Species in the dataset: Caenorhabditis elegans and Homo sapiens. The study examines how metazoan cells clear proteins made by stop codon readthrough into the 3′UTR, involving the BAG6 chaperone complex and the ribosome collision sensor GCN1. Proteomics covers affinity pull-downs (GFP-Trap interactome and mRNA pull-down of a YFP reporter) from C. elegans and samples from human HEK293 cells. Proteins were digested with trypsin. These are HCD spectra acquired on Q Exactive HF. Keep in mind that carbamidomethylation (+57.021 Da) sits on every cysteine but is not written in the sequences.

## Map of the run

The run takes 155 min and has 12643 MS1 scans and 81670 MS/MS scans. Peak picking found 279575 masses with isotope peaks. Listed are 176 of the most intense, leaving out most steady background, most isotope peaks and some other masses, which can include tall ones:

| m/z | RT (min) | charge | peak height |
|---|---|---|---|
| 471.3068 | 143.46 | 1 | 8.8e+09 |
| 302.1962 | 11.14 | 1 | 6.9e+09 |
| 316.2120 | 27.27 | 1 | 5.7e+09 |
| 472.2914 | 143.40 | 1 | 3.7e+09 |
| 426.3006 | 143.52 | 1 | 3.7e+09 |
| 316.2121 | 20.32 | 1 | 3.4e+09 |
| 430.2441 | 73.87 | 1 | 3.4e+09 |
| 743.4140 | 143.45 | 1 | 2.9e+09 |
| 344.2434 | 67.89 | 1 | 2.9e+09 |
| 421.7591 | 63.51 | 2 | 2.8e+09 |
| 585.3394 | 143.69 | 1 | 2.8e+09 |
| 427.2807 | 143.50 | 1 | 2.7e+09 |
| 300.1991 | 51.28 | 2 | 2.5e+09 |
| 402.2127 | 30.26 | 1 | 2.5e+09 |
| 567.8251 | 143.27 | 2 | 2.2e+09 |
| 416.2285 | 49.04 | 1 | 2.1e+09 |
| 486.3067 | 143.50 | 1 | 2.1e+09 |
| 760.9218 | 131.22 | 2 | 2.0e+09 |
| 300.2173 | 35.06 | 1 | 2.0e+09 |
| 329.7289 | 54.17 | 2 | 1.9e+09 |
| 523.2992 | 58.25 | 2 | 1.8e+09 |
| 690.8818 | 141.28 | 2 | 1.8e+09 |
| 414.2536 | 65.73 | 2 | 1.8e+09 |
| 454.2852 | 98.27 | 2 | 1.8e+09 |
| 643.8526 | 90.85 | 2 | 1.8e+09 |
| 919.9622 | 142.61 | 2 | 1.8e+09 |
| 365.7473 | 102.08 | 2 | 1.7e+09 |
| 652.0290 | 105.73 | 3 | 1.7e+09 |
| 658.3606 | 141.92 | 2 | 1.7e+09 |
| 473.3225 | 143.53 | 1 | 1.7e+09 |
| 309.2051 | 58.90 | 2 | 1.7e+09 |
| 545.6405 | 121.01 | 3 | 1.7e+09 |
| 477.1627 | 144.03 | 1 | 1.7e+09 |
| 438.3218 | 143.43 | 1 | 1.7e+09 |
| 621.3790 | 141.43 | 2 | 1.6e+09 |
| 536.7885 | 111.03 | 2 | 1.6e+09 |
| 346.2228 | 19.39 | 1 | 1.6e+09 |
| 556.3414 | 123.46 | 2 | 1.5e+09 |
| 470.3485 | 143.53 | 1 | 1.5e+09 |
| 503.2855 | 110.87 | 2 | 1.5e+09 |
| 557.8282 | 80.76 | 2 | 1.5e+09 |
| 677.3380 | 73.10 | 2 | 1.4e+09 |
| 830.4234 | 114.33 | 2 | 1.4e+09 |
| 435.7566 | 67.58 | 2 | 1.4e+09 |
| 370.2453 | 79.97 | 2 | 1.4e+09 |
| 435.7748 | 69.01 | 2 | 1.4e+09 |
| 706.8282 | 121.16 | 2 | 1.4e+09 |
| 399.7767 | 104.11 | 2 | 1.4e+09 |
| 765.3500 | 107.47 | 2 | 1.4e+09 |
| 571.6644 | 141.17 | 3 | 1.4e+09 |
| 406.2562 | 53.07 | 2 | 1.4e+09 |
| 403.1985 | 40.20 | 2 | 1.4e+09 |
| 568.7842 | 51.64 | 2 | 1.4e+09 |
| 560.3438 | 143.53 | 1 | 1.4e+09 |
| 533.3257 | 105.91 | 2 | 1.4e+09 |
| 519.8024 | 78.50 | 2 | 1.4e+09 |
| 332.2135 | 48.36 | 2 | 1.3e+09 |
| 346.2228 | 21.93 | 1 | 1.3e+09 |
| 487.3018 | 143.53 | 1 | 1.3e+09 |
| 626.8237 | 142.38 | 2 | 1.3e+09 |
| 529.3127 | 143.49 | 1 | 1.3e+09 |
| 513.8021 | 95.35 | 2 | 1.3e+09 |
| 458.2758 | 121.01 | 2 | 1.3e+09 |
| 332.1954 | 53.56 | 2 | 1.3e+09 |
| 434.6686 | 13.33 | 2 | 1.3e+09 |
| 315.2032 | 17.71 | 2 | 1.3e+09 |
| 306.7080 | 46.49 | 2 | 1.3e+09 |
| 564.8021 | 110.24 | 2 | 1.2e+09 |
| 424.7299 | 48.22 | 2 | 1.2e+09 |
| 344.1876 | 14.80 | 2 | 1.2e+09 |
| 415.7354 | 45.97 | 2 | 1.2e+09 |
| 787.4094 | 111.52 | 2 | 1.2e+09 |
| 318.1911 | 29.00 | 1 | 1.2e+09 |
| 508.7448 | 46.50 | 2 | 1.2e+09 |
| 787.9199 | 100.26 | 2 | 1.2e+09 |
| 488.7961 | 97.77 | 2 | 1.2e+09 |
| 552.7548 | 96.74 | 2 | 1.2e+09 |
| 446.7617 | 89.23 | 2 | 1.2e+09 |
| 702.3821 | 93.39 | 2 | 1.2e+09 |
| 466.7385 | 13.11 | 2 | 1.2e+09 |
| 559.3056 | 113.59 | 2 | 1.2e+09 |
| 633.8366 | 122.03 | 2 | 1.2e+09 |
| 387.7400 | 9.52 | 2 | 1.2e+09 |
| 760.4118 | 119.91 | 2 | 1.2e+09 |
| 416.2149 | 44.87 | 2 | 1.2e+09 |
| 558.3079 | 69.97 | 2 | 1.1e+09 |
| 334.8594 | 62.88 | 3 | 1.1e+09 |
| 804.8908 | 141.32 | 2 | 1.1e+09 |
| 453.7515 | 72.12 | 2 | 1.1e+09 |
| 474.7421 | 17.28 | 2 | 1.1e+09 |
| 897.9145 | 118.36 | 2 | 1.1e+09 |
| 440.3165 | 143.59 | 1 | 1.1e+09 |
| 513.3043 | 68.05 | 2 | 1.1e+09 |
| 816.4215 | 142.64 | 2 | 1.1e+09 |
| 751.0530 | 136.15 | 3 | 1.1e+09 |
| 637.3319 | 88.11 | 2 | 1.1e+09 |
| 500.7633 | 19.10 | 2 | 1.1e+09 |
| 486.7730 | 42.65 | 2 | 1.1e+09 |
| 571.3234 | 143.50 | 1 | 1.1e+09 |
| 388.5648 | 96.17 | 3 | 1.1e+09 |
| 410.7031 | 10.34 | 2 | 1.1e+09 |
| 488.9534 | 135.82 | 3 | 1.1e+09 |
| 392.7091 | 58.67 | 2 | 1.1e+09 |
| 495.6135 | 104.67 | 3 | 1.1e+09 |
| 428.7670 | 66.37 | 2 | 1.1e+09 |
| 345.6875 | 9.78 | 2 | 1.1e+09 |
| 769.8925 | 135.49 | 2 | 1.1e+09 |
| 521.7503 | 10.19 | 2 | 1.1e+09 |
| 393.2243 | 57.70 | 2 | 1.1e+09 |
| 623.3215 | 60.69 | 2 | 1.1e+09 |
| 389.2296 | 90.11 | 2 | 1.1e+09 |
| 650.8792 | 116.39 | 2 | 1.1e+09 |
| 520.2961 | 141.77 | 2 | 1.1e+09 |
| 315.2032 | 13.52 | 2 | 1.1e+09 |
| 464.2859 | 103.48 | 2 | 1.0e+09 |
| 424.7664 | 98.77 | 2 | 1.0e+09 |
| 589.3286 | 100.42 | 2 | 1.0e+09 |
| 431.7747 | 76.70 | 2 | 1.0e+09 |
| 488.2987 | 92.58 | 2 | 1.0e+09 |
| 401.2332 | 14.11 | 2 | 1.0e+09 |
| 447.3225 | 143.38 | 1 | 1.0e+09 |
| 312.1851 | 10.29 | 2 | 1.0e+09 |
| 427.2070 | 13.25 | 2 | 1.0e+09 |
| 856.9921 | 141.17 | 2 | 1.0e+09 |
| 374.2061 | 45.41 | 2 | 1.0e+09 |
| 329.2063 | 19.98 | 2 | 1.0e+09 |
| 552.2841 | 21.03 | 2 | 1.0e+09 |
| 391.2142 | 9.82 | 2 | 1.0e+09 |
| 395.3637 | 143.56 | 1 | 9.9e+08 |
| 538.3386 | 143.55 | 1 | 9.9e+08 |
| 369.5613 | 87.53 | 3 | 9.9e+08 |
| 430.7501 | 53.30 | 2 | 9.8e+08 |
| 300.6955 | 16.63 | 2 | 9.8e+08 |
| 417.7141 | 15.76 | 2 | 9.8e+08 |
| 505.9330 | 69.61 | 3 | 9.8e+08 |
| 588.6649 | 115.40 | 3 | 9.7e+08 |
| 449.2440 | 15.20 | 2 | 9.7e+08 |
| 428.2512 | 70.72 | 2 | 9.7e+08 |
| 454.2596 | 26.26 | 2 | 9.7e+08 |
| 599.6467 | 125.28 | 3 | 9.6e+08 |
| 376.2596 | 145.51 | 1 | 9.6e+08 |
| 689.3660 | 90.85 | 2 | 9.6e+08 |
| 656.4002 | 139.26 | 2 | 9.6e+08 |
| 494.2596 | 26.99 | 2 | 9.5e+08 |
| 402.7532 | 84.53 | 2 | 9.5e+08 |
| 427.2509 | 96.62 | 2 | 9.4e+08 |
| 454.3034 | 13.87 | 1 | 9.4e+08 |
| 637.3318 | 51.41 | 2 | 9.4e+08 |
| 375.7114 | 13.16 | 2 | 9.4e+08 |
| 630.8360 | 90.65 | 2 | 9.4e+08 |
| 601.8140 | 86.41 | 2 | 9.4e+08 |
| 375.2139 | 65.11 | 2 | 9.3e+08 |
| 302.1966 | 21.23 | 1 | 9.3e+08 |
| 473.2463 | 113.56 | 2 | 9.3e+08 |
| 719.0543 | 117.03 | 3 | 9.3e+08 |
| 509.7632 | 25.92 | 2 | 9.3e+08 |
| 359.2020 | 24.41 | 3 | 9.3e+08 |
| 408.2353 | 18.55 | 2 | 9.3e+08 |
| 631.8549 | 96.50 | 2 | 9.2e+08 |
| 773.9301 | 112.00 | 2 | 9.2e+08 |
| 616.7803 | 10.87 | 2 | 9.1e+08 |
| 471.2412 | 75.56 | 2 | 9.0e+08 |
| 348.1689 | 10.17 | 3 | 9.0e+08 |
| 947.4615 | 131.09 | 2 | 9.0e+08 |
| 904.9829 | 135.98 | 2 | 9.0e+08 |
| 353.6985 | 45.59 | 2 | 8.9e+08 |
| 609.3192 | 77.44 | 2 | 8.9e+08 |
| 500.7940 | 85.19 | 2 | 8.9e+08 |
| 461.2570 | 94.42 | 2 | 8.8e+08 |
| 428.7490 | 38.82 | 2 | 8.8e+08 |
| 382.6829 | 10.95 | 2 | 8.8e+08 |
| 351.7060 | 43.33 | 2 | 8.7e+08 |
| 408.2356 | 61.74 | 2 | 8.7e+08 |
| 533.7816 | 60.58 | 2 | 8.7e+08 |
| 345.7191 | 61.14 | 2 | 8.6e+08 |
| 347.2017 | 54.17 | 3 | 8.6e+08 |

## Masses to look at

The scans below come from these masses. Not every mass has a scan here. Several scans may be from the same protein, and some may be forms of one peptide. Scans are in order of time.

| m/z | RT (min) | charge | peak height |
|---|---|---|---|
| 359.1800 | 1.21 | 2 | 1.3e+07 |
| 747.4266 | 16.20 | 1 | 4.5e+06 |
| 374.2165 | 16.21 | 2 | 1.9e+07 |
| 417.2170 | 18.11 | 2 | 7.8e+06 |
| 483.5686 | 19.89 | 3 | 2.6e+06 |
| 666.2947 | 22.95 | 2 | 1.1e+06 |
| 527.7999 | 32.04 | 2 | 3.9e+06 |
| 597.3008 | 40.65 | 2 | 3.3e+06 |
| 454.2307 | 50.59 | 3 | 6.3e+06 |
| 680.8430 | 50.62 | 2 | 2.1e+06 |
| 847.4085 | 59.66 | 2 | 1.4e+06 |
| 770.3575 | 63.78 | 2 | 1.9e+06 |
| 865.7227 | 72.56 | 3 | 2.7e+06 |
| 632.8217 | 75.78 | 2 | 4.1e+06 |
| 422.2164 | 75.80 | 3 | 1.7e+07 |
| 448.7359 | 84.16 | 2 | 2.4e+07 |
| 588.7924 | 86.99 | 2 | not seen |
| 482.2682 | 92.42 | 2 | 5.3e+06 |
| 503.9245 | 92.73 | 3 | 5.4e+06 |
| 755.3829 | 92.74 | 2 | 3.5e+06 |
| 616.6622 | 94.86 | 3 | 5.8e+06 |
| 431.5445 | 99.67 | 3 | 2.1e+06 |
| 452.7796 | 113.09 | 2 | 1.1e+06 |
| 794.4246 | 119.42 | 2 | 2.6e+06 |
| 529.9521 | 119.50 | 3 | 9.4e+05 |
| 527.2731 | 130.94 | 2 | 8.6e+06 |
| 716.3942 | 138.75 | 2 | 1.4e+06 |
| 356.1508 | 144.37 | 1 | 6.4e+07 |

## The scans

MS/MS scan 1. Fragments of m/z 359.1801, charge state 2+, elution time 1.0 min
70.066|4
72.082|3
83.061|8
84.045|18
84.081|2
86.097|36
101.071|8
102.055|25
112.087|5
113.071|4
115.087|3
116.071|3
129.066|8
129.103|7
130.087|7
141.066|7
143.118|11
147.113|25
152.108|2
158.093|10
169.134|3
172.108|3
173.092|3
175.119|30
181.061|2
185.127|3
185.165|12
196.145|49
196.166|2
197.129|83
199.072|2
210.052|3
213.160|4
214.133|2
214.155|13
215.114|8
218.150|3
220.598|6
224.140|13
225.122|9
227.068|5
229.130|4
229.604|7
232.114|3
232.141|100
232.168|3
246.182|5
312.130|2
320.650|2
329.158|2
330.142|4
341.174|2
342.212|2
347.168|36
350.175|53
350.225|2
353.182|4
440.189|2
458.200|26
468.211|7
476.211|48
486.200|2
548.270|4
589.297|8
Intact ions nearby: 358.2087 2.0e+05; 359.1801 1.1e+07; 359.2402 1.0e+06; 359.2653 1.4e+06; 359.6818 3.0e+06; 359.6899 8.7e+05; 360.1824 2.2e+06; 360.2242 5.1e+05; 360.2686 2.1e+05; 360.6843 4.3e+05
Explained peaks: no assignments
Top candidate: unidentified

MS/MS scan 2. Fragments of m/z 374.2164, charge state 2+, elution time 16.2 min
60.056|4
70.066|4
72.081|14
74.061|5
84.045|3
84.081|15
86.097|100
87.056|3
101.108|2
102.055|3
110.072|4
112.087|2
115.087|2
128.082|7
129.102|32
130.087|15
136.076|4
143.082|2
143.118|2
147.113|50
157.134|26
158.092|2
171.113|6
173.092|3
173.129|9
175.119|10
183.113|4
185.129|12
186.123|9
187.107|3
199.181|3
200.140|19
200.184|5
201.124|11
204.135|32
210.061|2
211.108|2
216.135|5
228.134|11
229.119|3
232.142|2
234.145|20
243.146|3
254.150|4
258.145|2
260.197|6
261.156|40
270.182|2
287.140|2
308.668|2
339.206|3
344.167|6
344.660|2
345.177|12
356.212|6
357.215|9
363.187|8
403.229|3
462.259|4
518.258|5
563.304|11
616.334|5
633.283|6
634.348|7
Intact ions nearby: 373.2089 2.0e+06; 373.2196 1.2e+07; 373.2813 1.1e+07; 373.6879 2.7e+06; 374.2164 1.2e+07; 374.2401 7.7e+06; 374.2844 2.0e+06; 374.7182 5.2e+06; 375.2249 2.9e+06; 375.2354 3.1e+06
Explained peaks:
y1	147.113
y2	234.145
y3	363.187
y4	462.259
y5	563.304
b2	185.129
y1-H2O	129.102
y1-NH3	130.087
y2-H2O	216.135
y3-H2O	345.177
y6-H2O	616.334
y6-H2O^2	308.668
a2	157.134
internal AT	173.092
internal TV-CO	173.129
internal TV-H2O	183.113
internal TV	201.124
internal VE-H2O	211.108
internal VE	229.119
Imm-V	72.081
Imm-T	74.061
Imm-E-H2O	84.045
Imm-K-NH3	84.081
Imm-L/I	86.097
Imm-K	101.108
Imm-E	102.055
Top candidate: LATVESK (0.98)
Protein: AMPK1_CBM domain-containing protein (CELE_F46H5.7, H2L049)

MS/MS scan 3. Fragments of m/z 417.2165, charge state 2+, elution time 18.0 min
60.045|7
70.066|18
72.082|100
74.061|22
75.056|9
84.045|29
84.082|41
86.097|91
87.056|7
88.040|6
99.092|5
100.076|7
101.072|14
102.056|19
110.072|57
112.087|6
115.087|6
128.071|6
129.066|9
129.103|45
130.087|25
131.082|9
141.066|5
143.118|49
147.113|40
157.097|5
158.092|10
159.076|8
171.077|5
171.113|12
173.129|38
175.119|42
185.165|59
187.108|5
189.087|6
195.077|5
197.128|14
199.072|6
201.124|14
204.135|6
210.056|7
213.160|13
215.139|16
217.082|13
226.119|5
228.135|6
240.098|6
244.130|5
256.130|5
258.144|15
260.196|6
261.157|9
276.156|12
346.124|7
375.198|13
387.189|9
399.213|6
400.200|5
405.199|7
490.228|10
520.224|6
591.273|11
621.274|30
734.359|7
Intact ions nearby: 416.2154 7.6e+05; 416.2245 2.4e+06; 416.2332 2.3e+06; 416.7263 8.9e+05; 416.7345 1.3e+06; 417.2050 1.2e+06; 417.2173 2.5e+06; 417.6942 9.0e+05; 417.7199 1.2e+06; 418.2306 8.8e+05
Explained peaks:
y1	147.113
y2	276.156
y3	405.199
y4	520.224
y5	621.274
y6	734.359
b2	213.160
y1-H2O	129.103
y1-NH3	130.087
y2-H2O	258.144
y3-H2O	387.189
a2	185.165
internal TDE	346.124
Imm-V	72.082
Imm-T	74.061
Imm-E-H2O	84.045
Imm-K-NH3	84.082
Imm-L/I	86.097
Imm-D	88.040
Imm-E	102.056
Top candidate: VLTDEEK (0.99)
Protein: 10-formyltetrahydrofolate dehydrogenase (alh-3, G5ECV9)

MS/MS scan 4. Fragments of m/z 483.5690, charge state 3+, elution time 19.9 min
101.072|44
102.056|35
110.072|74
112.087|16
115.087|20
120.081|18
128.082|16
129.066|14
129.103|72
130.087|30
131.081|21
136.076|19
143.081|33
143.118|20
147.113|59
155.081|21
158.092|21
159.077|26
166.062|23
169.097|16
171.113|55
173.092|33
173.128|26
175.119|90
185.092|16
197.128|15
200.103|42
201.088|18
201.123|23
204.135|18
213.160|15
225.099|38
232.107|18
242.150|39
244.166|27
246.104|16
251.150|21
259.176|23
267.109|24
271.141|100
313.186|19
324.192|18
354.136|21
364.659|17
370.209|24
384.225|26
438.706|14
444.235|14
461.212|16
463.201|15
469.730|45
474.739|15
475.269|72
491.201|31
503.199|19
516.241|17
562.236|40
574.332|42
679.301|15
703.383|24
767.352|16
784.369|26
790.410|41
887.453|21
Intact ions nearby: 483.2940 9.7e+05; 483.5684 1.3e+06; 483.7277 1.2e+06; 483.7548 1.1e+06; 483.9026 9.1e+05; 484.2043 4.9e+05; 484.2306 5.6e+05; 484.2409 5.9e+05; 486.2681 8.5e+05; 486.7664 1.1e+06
Explained peaks:
y1	175.119
y4	475.269
y5	574.332
y6	703.383
y7	790.410
y8	887.453
y8^2	444.235
b2	225.099
b3	354.136
b4	491.201
b4^2	246.104
b5	562.236
y1-NH3	158.092
b7-H2O^2	364.659
Imm-E	102.056
Imm-H	110.072
Imm-R-NH3	112.087
Top candidate: SHEHAPSEVSNVR (0.99)
Protein: Ig-like and fibronectin type-III domain-containing protein 2 (igdb-2, O18023) (or a close relative)

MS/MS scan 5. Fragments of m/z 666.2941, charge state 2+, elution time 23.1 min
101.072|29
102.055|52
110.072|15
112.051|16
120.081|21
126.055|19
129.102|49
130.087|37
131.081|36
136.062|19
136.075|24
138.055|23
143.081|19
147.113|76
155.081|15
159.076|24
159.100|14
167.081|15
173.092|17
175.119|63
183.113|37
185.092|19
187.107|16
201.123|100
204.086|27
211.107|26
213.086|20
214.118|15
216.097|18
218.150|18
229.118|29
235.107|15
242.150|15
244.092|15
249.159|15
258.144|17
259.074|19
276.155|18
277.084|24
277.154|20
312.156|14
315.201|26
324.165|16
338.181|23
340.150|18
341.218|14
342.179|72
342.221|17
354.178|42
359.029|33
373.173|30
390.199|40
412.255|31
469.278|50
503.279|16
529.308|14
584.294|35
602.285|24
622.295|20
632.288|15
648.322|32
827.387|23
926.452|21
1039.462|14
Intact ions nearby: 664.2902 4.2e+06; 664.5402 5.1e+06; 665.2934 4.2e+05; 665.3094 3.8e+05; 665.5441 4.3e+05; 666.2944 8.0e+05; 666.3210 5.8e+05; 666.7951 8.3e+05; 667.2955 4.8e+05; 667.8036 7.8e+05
Explained peaks:
y1	147.113
y2	218.150
y3	315.201
y4	412.255
y5	469.278
y6	584.294
y8	827.387
b2	229.118
y1-H2O	129.102
y1-NH3	130.087
y10-CH4SO	1039.462
b2-H2O	211.107
b3-H2O	340.150
a1	102.055
a2	201.123
Top candidate: EVEM[Oxidation]ENDGPPAK (0.99)
Protein: Serine/threonine-protein kinase PRP4 homolog (prpf-4, Q19727)

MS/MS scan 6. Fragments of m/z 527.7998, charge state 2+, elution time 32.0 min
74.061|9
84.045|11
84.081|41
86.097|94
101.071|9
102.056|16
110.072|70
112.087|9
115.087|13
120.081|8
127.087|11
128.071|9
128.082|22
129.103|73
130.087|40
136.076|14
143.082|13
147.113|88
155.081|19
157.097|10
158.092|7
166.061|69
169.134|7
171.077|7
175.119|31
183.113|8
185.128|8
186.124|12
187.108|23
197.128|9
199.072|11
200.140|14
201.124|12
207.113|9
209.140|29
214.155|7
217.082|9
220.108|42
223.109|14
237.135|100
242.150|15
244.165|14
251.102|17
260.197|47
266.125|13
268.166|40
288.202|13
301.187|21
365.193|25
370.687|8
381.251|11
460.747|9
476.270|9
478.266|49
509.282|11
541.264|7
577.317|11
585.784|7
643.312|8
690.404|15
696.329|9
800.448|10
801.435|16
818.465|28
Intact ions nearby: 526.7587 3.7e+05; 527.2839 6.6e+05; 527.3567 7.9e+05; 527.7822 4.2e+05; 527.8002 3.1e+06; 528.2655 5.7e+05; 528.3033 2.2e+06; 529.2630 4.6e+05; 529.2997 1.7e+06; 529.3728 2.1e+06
Explained peaks:
y1	147.113
y2	260.197
y4	476.270
y5	577.317
y6	690.404
y7	818.465
y8^2	478.266
b2	237.135
b3	365.193
y1-H2O	129.103
y1-NH3	130.087
y7-H2O	800.448
y7-NH3	801.435
a2	209.140
internal SE-H2O	199.072
internal QL-CO	214.155
internal SE	217.082
internal QL	242.150
internal HQ	266.125
Imm-T	74.061
Imm-E-H2O	84.045
Imm-K-NH3	84.081
Imm-L/I	86.097
Imm-Q	101.071
Imm-E	102.056
Imm-H	110.072
Top candidate: VHQLTSEIK (0.99)
Protein: Large ribosomal subunit protein bL32m (mrpl-32, Q04907)

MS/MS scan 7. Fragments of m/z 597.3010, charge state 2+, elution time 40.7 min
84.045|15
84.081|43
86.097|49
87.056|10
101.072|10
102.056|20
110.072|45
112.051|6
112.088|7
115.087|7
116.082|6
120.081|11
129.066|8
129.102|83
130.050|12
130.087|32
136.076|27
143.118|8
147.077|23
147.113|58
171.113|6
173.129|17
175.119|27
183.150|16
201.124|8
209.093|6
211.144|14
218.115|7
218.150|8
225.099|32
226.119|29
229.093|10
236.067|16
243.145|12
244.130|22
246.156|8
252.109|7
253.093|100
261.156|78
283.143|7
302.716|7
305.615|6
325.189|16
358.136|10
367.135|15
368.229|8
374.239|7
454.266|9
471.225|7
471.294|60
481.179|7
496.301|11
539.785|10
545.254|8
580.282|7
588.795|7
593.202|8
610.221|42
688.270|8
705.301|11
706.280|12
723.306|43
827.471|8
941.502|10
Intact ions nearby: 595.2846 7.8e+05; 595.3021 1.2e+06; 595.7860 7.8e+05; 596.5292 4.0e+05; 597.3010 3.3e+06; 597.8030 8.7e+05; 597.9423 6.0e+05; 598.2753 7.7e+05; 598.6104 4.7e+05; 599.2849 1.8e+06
Explained peaks:
y1	147.113
y2	261.156
y3	374.239
y4	471.294
y7	827.471
y8	941.502
y9^2	539.785
b2	253.093
b3	367.135
b4	481.179
b5	610.221
b5^2	305.615
b6	723.306
y1-H2O	129.102
y1-NH3	130.087
y2-H2O	243.145
y2-NH3	244.130
y4-NH3	454.266
b6-H2O	705.301
b6-NH3	706.280
a2	225.099
internal LP-CO	183.150
internal LP	211.144
internal NN	229.093
internal HN	252.109
internal PIN	325.189
internal NNE	358.136
Imm-E-H2O	84.045
Imm-K-NH3	84.081
Imm-L/I	86.097
Imm-N	87.056
Imm-E	102.056
Imm-H	110.072
Top candidate: DHNNELPINK (0.99)
Protein: NUC153 domain-containing protein (nol-10, Q19974)

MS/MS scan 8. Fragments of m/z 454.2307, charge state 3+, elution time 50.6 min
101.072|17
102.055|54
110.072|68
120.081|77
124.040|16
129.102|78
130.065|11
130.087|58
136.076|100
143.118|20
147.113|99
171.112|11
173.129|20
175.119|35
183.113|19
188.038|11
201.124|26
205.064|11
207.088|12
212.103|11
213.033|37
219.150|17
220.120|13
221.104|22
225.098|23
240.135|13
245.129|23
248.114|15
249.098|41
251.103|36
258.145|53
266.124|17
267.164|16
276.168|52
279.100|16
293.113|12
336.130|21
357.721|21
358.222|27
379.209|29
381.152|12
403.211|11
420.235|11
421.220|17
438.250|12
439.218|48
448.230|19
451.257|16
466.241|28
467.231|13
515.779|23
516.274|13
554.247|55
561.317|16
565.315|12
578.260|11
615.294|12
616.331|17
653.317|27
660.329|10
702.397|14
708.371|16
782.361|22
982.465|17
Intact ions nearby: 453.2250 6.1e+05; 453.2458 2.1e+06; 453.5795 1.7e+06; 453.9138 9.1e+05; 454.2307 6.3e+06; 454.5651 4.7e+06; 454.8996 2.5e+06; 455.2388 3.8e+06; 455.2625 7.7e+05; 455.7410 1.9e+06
Explained peaks:
y1	147.113
y3	439.218
y4	554.247
y5	653.317
y6	782.361
y7^2	448.230
y8	982.465
b3	379.209
b4	466.241
b6	708.371
y1-H2O	129.102
y1-NH3	130.087
y2-H2O	258.145
y10-H2O^2	615.294
b5-H2O	561.317
a4	438.250
Imm-Q	101.072
Imm-E	102.055
Imm-H	110.072
Imm-Y	136.076
Top candidate: IQHSIEVDYEK (0.99)
Protein: Ig-like and fibronectin type-III domain-containing protein 2 (igdb-2, O18023)

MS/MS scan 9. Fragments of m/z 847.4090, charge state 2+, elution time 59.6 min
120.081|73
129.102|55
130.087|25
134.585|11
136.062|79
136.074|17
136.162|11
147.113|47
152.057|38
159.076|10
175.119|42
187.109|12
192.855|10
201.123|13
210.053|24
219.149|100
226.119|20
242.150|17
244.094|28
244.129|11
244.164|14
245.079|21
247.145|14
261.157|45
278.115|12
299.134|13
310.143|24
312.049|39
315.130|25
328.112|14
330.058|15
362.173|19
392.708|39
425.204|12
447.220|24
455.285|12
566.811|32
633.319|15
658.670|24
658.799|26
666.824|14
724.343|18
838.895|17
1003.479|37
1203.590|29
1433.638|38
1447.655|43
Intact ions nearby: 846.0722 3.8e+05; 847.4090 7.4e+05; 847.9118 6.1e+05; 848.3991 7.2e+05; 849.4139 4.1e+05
Explained peaks:
y1	147.113
y2	261.157
y4	447.220
y9	1003.479
y11	1203.590
y12^2	666.824
y13	1447.655
y13^2	724.343
b2	247.145
b3	362.173
b13	1433.638
y1-H2O	129.102
y1-NH3	130.087
y2-NH3	244.129
a2	219.149
precursor-NH3^2	838.895
internal TV	201.123
internal DE	245.079
Imm-F	120.081
Top candidate: FVDETVAVRDDADNK (0.99)
Protein: NUC153 domain-containing protein (nol-10, Q19974)

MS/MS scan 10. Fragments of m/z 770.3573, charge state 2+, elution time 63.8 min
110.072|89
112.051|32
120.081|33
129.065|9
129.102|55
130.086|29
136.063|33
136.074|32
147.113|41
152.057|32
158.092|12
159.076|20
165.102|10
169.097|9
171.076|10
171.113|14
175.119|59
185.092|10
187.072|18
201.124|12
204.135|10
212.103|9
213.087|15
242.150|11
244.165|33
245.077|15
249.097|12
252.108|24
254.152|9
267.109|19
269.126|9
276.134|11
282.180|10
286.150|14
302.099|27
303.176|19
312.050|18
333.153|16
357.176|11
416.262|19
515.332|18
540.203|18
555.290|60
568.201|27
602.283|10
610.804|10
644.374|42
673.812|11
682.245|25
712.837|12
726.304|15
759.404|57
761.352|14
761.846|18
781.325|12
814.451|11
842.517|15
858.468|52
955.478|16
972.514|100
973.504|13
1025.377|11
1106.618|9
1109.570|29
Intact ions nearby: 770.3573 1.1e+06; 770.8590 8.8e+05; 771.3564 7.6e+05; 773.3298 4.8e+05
Explained peaks:
y1	175.119
y2	303.176
y3	416.262
y4	515.332
y5	644.374
y6	759.404
y7	858.468
y8	972.514
y9	1109.570
y9^2	555.290
y12^2	712.837
b2	187.072
b3	302.099
b5	568.201
b6	682.245
b9	1025.377
y1-NH3	158.092
y2-NH3	286.150
y8-NH3	955.478
y10-H2O^2	610.804
a2	159.076
a5	540.203
precursor-H2O^2	761.352
precursor-NH3^2	761.846
internal LQ	242.150
internal DE	245.077
internal EH-H2O	249.097
internal HN	252.108
internal EH	267.109
Imm-H	110.072
Top candidate: DADEHNVDEVLQR (0.99)
Protein: Serine/threonine-protein kinase PRP4 homolog (prpf-4, Q19727)

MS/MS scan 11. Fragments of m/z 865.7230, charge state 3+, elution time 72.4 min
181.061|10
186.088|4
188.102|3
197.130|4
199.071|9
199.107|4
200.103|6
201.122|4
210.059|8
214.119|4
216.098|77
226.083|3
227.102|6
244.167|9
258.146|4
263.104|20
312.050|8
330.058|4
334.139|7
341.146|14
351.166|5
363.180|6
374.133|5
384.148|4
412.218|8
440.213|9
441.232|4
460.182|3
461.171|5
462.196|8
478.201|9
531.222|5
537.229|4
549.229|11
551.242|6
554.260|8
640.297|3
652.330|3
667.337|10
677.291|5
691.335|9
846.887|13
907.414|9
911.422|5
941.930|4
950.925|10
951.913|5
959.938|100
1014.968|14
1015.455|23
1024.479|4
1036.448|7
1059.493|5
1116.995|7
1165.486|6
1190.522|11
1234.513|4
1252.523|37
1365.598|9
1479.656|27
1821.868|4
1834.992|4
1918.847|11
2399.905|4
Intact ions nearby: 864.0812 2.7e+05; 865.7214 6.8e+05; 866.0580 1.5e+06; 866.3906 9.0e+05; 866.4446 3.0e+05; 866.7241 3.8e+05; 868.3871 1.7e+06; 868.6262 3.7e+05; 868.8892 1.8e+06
Explained peaks:
y6	691.335
y8	907.414
y9	1036.448
y10	1165.486
y11	1252.523
y12	1365.598
y13	1479.656
y15^2	846.887
y16^2	911.422
y17	1918.847
y17^2	959.938
y21^2	1190.522
b2	216.098
b4	478.201
b5	549.229
b6	677.291
b19^2	1059.493
b20^2	1116.995
y2-H2O	258.146
y11-H2O	1234.513
y17-H2O^2	950.925
y18-H2O^2	1014.968
y18-NH3^2	1015.455
b2-NH3	199.071
b4-H2O	460.182
b4-NH3	461.171
b5-H2O	531.222
a2	188.102
internal PE-CO	199.107
internal AQ	200.103
internal IS	201.122
internal NV	214.119
internal PE	227.102
internal FD	263.104
internal FDA	334.139
internal PEN	341.146
internal PENV	440.213
internal QFDA	462.196
internal PENVN	554.260
internal PENVNI	667.337
Top candidate: SQFDAQPENVNISEESEGRDSEK (0.99)
Protein: AMPK1_CBM domain-containing protein (CELE_F46H5.7, H2L049)

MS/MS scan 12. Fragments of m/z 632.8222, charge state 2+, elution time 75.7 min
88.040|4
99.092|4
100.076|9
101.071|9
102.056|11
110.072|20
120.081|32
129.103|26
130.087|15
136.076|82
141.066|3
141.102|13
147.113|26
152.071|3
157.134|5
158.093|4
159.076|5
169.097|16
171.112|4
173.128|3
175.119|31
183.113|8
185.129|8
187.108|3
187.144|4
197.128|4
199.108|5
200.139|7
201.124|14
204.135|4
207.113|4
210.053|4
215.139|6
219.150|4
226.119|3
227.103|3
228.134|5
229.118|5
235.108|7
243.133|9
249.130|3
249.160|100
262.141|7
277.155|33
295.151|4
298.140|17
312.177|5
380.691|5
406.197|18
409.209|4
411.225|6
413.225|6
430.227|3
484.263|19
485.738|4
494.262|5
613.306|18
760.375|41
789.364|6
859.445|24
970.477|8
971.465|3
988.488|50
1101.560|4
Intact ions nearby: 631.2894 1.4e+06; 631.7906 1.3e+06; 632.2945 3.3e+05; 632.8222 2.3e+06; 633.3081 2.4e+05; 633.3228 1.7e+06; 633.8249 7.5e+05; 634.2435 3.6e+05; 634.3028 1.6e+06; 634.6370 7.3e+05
Explained peaks:
y1	175.119
y2	312.177
y3	413.225
y4	484.263
y5	613.306
y6	760.375
y6^2	380.691
y7	859.445
y7^2	430.227
y8	988.488
y9	1101.560
b2	277.155
b3	406.197
y1-NH3	158.093
y2-NH3	295.151
y8-H2O	970.477
y8-NH3	971.465
y8-H2O^2	485.738
a2	249.160
internal EV-CO	201.124
internal IE-CO	215.139
internal EV	229.118
internal IE	243.133
Imm-E	102.056
Imm-H	110.072
Imm-F	120.081
Imm-Y	136.076
Top candidate: YIEVFEATHR (0.99)
Protein: RRM domain-containing protein (hrpf-1, Q9BIB7)

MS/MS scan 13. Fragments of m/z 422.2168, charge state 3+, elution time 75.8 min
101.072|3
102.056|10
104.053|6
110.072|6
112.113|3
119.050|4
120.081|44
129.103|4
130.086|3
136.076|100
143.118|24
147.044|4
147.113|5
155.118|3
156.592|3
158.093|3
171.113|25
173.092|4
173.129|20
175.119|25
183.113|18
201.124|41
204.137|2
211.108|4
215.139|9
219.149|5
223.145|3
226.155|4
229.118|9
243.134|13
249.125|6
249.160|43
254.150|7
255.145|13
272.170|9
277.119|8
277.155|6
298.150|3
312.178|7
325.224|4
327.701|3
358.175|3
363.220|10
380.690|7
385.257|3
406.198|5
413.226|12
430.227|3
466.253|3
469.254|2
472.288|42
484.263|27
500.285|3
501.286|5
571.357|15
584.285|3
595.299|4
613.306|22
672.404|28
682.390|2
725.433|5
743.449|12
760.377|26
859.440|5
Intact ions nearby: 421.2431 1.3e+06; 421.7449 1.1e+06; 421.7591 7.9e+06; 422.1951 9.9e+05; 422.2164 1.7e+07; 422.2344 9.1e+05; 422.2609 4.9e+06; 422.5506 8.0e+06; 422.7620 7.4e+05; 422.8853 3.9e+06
Same neutral mass as scan 12, in a different charge state and at about the same time. Recurring here: scan 12's y2, y3, y4, y5, y6, y6^2, y7 and y7^2.
Explained peaks:
y1	175.119
y2	312.178
y2^2	156.592
y3	413.226
y4	484.263
y5	613.306
y6	760.377
y6^2	380.690
y7	859.440
y7^2	430.227
b2	277.155
b3	406.198
y1-NH3	158.093
y4-H2O	466.253
y5-H2O	595.299
y5-H2O^2	298.150
a2	249.160
internal AT	173.092
internal EV-CO	201.124
internal EV-H2O	211.108
internal IE-CO	215.139
internal EV	229.118
internal IE	243.134
internal FE-CO	249.125
internal FE	277.119
Imm-E	102.056
Imm-H	110.072
Imm-F	120.081
Imm-Y	136.076
Top candidate: YIEVFEATHR (0.99)
Protein: RRM domain-containing protein (hrpf-1, Q9BIB7)
Probable co-eluting peptide: VATVSLPR/2 at m/z 421.76, with b2 171.113, y2 272.170, y3 385.257, y4 472.288, y5 571.357, y6 672.404

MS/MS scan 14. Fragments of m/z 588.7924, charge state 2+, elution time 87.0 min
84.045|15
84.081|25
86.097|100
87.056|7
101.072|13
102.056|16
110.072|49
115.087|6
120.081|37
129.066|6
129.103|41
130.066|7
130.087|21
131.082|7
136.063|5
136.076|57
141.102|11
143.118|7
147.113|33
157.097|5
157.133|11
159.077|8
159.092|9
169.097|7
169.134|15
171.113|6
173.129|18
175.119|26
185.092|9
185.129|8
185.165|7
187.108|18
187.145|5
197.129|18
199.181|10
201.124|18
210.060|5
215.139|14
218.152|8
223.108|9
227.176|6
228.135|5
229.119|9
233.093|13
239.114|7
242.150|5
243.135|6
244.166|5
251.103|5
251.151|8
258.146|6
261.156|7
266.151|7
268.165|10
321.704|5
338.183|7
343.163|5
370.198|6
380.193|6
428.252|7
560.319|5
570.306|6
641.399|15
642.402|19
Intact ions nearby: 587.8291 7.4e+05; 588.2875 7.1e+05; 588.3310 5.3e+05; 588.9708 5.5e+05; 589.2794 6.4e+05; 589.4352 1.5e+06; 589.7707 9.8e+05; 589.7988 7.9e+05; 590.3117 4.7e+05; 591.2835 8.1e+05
Explained peaks: no assignments
Top candidate: no reliable match

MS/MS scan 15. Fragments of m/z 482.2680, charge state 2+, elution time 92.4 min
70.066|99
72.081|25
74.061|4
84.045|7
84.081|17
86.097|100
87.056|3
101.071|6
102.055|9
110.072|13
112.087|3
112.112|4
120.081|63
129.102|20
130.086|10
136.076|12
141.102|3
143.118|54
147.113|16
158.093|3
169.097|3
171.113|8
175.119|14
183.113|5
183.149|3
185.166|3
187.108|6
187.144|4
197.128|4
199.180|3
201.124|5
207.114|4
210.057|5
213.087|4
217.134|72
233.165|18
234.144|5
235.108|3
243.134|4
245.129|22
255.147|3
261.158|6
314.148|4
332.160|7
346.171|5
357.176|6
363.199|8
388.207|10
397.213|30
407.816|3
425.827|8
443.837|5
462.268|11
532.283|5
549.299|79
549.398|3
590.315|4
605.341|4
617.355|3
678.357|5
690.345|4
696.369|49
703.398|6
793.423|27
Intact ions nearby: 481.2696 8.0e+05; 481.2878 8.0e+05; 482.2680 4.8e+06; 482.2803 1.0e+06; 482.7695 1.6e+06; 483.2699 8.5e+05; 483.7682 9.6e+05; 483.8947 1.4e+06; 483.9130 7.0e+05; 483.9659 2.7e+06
Explained peaks:
y1	175.119
y3	363.199
y4	462.268
y5	549.299
y6	696.369
y7	793.423
y7^2	397.213
b2	171.113
y1-NH3	158.093
y3-NH3	346.171
y6-H2O	678.357
y7-H2O^2	388.207
a2	143.118
internal SV-H2O	169.097
internal VT-H2O	183.113
internal SV	187.108
internal VT	201.124
internal FS-CO	207.114
internal PF-CO	217.134
internal FS	235.108
internal PF	245.129
internal PFS-H2O	314.148
internal PFS	332.160
Imm-P	70.066
Imm-V	72.081
Imm-T	74.061
Imm-L/I	86.097
Imm-R-NH3	112.087
Imm-F	120.081
Top candidate: GLPFSVTSR (0.99)
Protein: RRM domain-containing protein (hrpf-1, Q9BIB7)

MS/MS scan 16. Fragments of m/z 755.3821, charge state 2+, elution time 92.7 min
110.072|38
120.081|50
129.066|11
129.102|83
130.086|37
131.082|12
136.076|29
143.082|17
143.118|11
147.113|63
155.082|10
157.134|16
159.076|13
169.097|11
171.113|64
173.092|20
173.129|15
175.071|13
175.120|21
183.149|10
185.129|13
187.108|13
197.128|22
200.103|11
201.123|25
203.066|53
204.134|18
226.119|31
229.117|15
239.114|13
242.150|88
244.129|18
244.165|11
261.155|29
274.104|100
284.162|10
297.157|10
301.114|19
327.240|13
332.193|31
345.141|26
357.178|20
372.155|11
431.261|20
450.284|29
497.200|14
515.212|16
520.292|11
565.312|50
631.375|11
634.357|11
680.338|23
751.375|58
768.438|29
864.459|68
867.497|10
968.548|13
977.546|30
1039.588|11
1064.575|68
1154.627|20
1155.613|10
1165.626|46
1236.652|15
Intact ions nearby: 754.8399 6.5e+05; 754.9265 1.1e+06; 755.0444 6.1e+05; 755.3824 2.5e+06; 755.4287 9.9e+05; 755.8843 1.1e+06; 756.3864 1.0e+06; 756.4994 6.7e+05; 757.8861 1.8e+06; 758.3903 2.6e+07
Explained peaks:
y1	147.113
y3	450.284
y4	565.312
y5	680.338
y6	751.375
y7	864.459
y8	977.546
y9	1064.575
y10	1165.626
y11	1236.652
b2	203.066
b3	274.104
b4	345.141
y1-H2O	129.102
y1-NH3	130.086
b6-H2O	515.212
a2	175.071
internal AA	143.082
internal AT-H2O	155.082
internal LA-CO	157.134
internal AT	173.092
internal SL-CO	173.129
internal LA	185.129
internal SL	201.123
internal AAT-H2O	226.119
internal AAT	244.129
Imm-F	120.081
Top candidate: SDAATSLLADDRFK (0.99)
Protein: NUC153 domain-containing protein (nol-10, Q19974)

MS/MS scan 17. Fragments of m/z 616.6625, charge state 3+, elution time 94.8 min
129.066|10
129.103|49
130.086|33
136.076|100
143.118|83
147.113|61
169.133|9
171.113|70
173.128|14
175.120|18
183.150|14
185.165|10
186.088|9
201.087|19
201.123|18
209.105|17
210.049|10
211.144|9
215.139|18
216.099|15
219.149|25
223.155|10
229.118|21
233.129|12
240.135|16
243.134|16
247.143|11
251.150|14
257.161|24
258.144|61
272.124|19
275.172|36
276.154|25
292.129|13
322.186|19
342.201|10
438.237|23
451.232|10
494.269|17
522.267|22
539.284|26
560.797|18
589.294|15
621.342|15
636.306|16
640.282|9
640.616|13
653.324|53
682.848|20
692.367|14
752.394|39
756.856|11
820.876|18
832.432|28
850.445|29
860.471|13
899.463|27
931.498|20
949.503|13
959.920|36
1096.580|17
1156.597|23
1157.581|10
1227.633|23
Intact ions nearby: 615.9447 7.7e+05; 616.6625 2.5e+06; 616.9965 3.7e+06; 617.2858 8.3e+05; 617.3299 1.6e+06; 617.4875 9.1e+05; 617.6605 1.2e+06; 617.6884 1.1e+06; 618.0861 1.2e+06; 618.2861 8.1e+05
Explained peaks:
y1	147.113
y2	275.172
y3	438.237
y4	539.284
y5	653.324
y6	752.394
y7	899.463
y10	1156.597
y11	1227.633
y12^2	682.848
b2	171.113
b6	621.342
b7	692.367
b9	850.445
b10	949.503
b11	1096.580
y1-H2O	129.103
y1-NH3	130.086
y2-H2O	257.161
y2-NH3	258.144
y5-NH3	636.306
b9-H2O	832.432
b10-H2O	931.498
a2	143.118
internal AG	129.066
internal TV-CO	173.128
internal AE	201.087
internal TV	201.123
internal HA	209.105
internal NT	216.099
internal VF-CO	219.149
internal LH-CO	223.155
internal VF	247.143
internal LH	251.150
internal AEA	272.124
internal YQ	292.129
internal ALH	322.186
internal EALH	451.232
Imm-Y	136.076
Top candidate: VAEALHAGTVFVNTYQK (0.99)
Protein: 10-formyltetrahydrofolate dehydrogenase (alh-3, G5ECV9)

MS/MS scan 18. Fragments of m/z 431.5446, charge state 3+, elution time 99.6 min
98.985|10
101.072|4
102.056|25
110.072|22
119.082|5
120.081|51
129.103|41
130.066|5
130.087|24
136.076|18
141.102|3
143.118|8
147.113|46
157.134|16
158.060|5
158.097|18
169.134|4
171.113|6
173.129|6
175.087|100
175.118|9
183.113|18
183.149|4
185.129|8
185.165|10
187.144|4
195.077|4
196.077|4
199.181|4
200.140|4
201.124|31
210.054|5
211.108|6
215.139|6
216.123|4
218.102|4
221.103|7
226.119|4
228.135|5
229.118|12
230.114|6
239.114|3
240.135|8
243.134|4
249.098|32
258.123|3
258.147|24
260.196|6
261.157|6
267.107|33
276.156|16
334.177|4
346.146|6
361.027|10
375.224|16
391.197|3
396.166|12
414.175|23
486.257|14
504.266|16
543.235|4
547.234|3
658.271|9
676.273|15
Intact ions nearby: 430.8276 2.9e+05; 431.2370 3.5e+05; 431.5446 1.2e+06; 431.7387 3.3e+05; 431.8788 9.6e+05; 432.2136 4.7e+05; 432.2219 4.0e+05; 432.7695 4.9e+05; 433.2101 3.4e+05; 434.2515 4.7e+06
Explained peaks:
y1	147.113
y2	276.156
y3	375.224
y4	504.266
b2	267.107
b3	414.175
b5	676.273
y1-H2O	129.103
y1-NH3	130.087
y2-H2O	258.147
y4-H2O	486.257
b2-H2O	249.098
b3-H2O	396.166
b4-H2O	543.235
a1	102.056
a2	239.114
internal DI-CO	201.124
internal IE-CO	215.139
internal DI	229.118
internal IE	243.134
internal HFFD	547.234
Imm-H	110.072
Imm-F	120.081
Top candidate: EHFFDIEVEK (0.99)
Protein: MYG1 protein C27H6.8 (C27H6.8, O17606)

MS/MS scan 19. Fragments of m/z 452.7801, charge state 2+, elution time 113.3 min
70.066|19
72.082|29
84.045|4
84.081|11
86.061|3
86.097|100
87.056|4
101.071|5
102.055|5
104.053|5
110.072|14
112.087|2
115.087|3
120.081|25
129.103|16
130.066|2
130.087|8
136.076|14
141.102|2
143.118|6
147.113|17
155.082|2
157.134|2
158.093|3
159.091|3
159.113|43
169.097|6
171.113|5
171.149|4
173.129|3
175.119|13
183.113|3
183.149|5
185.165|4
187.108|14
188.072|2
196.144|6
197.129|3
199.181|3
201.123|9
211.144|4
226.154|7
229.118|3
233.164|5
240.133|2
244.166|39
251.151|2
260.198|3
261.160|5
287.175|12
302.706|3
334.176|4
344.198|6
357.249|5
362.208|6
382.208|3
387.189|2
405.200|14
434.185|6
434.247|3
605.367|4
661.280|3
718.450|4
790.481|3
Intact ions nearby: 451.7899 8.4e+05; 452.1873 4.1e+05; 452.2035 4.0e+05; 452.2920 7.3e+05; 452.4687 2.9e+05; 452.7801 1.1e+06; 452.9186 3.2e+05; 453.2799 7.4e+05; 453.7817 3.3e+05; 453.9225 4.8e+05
Explained peaks:
y1	147.113
y2	244.166
y3	357.249
y5	605.367
y6	718.450
b2	187.108
y1-H2O	129.103
y1-NH3	130.087
y2-H2O	226.154
b2-H2O	169.097
a2	159.113
internal IP-CO	183.149
internal IP	211.144
internal LF-CO	233.164
internal LF	261.160
internal LFT-H2O	344.198
internal LFT	362.208
Imm-P	70.066
Imm-V	72.082
Imm-K-NH3	84.081
Imm-L/I	86.097
Imm-F	120.081
Top candidate: SVLFTIPK (0.98)
Protein: Outer kinetochore KNL1 complex subunit knl-1 (knl-1, P34278)

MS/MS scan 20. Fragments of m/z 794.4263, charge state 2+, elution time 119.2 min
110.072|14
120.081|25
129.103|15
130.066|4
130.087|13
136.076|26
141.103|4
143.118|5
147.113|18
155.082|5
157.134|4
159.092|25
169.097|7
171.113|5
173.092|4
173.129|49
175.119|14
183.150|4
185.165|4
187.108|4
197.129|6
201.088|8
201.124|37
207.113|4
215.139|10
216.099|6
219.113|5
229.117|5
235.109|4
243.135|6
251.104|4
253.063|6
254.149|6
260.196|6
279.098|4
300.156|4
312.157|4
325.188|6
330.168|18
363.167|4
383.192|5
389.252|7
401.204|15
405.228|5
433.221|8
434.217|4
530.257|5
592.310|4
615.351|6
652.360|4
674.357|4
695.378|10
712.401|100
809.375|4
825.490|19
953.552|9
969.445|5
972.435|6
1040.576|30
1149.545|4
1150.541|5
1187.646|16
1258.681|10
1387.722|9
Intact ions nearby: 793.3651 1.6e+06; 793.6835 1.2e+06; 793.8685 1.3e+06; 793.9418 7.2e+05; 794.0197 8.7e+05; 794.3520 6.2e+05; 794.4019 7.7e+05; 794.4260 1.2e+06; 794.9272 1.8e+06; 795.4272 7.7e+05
Explained peaks:
y1	175.119
y3	389.252
y5	615.351
y6	712.401
y7	825.490
y8	953.552
y9	1040.576
y10	1187.646
y11	1258.681
y12	1387.722
b2	201.124
b3	330.168
b4	401.204
y6-NH3	695.378
b3-H2O	312.157
b4-H2O	383.192
b5-H2O	530.257
a2	173.129
internal EA-CO	173.092
internal TL-H2O	197.129
internal EA	201.088
internal FS-CO	207.113
internal TL	215.139
internal SQ	216.099
internal AF	219.113
internal VE	229.117
internal FS	235.109
internal VEA	300.156
internal FSQ	363.167
Imm-F	120.081
Top candidate: TVEAFSQLPPETLR (0.99)
Protein: Delta(3),Delta(2)-enoyl-CoA isomerase (ech-4, Q09603)

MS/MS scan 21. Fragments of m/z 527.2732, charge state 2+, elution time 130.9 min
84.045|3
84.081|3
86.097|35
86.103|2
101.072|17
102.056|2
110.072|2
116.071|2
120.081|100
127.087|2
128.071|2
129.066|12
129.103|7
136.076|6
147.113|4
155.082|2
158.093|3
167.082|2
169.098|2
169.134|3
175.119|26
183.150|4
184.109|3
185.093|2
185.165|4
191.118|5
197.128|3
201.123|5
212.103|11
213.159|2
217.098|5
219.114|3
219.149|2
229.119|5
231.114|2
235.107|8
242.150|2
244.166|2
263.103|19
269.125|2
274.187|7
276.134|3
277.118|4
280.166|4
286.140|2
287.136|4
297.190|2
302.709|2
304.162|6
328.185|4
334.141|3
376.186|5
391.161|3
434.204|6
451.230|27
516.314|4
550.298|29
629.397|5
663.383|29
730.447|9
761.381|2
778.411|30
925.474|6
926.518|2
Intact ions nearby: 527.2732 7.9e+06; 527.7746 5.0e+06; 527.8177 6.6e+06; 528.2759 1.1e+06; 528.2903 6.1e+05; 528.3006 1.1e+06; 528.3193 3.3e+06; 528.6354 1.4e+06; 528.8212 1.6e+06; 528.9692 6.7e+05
Explained peaks:
y1	175.119
y2	304.162
y3	451.230
y4	550.298
y5	663.383
y6	778.411
b2	276.134
b3	391.161
y1-NH3	158.093
y2-NH3	287.136
y3-NH3	434.204
y6-NH3	761.381
internal IV-CO	185.165
internal DI-CO	201.123
internal IV	213.159
internal DI	229.119
internal FQ[Deamidated]	277.118
internal DIV	328.185
internal VFQ[Deamidated]	376.186
Imm-K-NH3	84.081
Imm-L/I	86.097
Imm-F	120.081
Top candidate: M[Oxidation]KDIVFQ[Deamidated]R (0.99)
Protein: Cytochrome P450 4V2 (cyp-42a1, Q9U1R5)

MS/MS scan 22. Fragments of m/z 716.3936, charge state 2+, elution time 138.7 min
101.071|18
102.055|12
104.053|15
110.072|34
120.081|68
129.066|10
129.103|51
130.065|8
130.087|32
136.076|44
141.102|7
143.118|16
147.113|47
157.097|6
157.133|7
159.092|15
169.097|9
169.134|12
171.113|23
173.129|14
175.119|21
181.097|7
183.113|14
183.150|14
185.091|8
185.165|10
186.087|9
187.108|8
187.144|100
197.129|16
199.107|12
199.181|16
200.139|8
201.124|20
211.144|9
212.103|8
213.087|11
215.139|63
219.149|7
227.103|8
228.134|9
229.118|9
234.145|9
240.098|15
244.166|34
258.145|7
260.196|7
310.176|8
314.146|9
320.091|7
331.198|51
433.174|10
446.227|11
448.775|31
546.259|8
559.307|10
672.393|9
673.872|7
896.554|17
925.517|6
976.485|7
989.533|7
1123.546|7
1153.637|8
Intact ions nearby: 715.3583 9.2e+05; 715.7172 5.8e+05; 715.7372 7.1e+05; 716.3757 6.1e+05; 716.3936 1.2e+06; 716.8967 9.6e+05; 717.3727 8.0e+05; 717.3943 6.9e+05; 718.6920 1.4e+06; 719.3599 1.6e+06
Explained peaks:
y1	147.113
y2	234.145
y3	331.198
y4	446.227
y5	559.307
y6	672.393
y9	989.533
b2	215.139
y1-H2O	129.103
y1-NH3	130.087
b2-H2O	197.129
a2	187.144
internal DGM[Oxidation]	320.091
internal LDGM[Oxidation]	433.174
Imm-M	104.053
Top candidate: TLLDGM[Oxidation]LILDPSK (0.99)
Protein: Serine/threonine-protein kinase PRP4 homolog (prpf-4, Q19727)

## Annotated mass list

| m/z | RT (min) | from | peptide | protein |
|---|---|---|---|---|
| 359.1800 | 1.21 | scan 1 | not assigned | - |
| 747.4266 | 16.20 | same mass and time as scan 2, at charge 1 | LATVESK | AMPK1_CBM domain-containing protein (H2L049) |
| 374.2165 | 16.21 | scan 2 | LATVESK | AMPK1_CBM domain-containing protein (H2L049) |
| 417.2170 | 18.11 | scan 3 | VLTDEEK | alh-3 |
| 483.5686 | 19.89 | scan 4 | SHEHAPSEVSNVR | igdb-2 (or a close relative) |
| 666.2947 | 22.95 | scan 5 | EVEM[Oxidation]ENDGPPAK | prpf-4 |
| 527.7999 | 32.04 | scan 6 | VHQLTSEIK | mrpl-32 |
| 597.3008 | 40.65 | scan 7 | DHNNELPINK | nol-10 |
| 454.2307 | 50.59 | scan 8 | IQHSIEVDYEK | igdb-2 |
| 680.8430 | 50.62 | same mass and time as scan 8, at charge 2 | IQHSIEVDYEK | igdb-2 |
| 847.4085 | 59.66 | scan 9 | FVDETVAVRDDADNK | nol-10 |
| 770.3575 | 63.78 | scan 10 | DADEHNVDEVLQR | prpf-4 |
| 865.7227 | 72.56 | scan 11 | SQFDAQPENVNISEESEGRDSEK | AMPK1_CBM domain-containing protein (H2L049) |
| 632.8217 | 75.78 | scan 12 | YIEVFEATHR | hrpf-1 |
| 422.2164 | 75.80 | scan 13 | YIEVFEATHR | hrpf-1 |
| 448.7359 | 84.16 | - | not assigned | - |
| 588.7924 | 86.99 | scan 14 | not assigned | - |
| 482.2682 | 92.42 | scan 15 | GLPFSVTSR | hrpf-1 |
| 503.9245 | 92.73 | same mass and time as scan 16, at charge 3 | SDAATSLLADDRFK | nol-10 |
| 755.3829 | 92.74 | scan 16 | SDAATSLLADDRFK | nol-10 |
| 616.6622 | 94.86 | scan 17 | VAEALHAGTVFVNTYQK | alh-3 |
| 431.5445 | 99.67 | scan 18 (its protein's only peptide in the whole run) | EHFFDIEVEK | C27H6.8 (rests on one peptide) |
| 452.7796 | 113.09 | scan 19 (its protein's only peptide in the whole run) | SVLFTIPK | knl-1 (rests on one peptide) |
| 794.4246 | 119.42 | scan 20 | TVEAFSQLPPETLR | ech-4 |
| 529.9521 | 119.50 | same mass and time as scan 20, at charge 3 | TVEAFSQLPPETLR | ech-4 |
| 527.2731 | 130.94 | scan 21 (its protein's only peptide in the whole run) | M[Oxidation]KDIVFQ[Deamidated]R | cyp-42a1 (rests on one peptide) |
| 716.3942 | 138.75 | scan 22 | TLLDGM[Oxidation]LILDPSK | prpf-4 |
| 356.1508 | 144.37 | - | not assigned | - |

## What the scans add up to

- Scans 2 and 11: 2 peptides of AMPK1_CBM domain-containing protein (CELE_F46H5.7, H2L049). These scans cover residues 144-166 and 253-259 of its 578 residues.
- Scans 3 and 17: 2 peptides of 10-formyltetrahydrofolate dehydrogenase (alh-3, G5ECV9). These scans cover residues 325-331 and 855-871 of its 908 residues.
- Scans 4 and 8: 2 peptides of Ig-like and fibronectin type-III domain-containing protein 2 (igdb-2, O18023). These scans cover residues 96-106 and 1310-1322 of its 1526 residues. 1 of the peptides could also come from a close relative.
- Scans 5, 10 and 22: 3 peptides of Serine/threonine-protein kinase PRP4 homolog (prpf-4, Q19727). These scans cover residues 71-82, 343-355 and 745-757 of its 775 residues.
- Scans 7, 9 and 16: 3 peptides of NUC153 domain-containing protein (nol-10, Q19974). These scans cover residues 266-275, 482-495 and 648-662 of its 754 residues.
- Scans 12, 13 and 15: 2 peptides of RRM domain-containing protein (hrpf-1, Q9BIB7). These scans cover residues 129-137 and 192-201 of its 549 residues.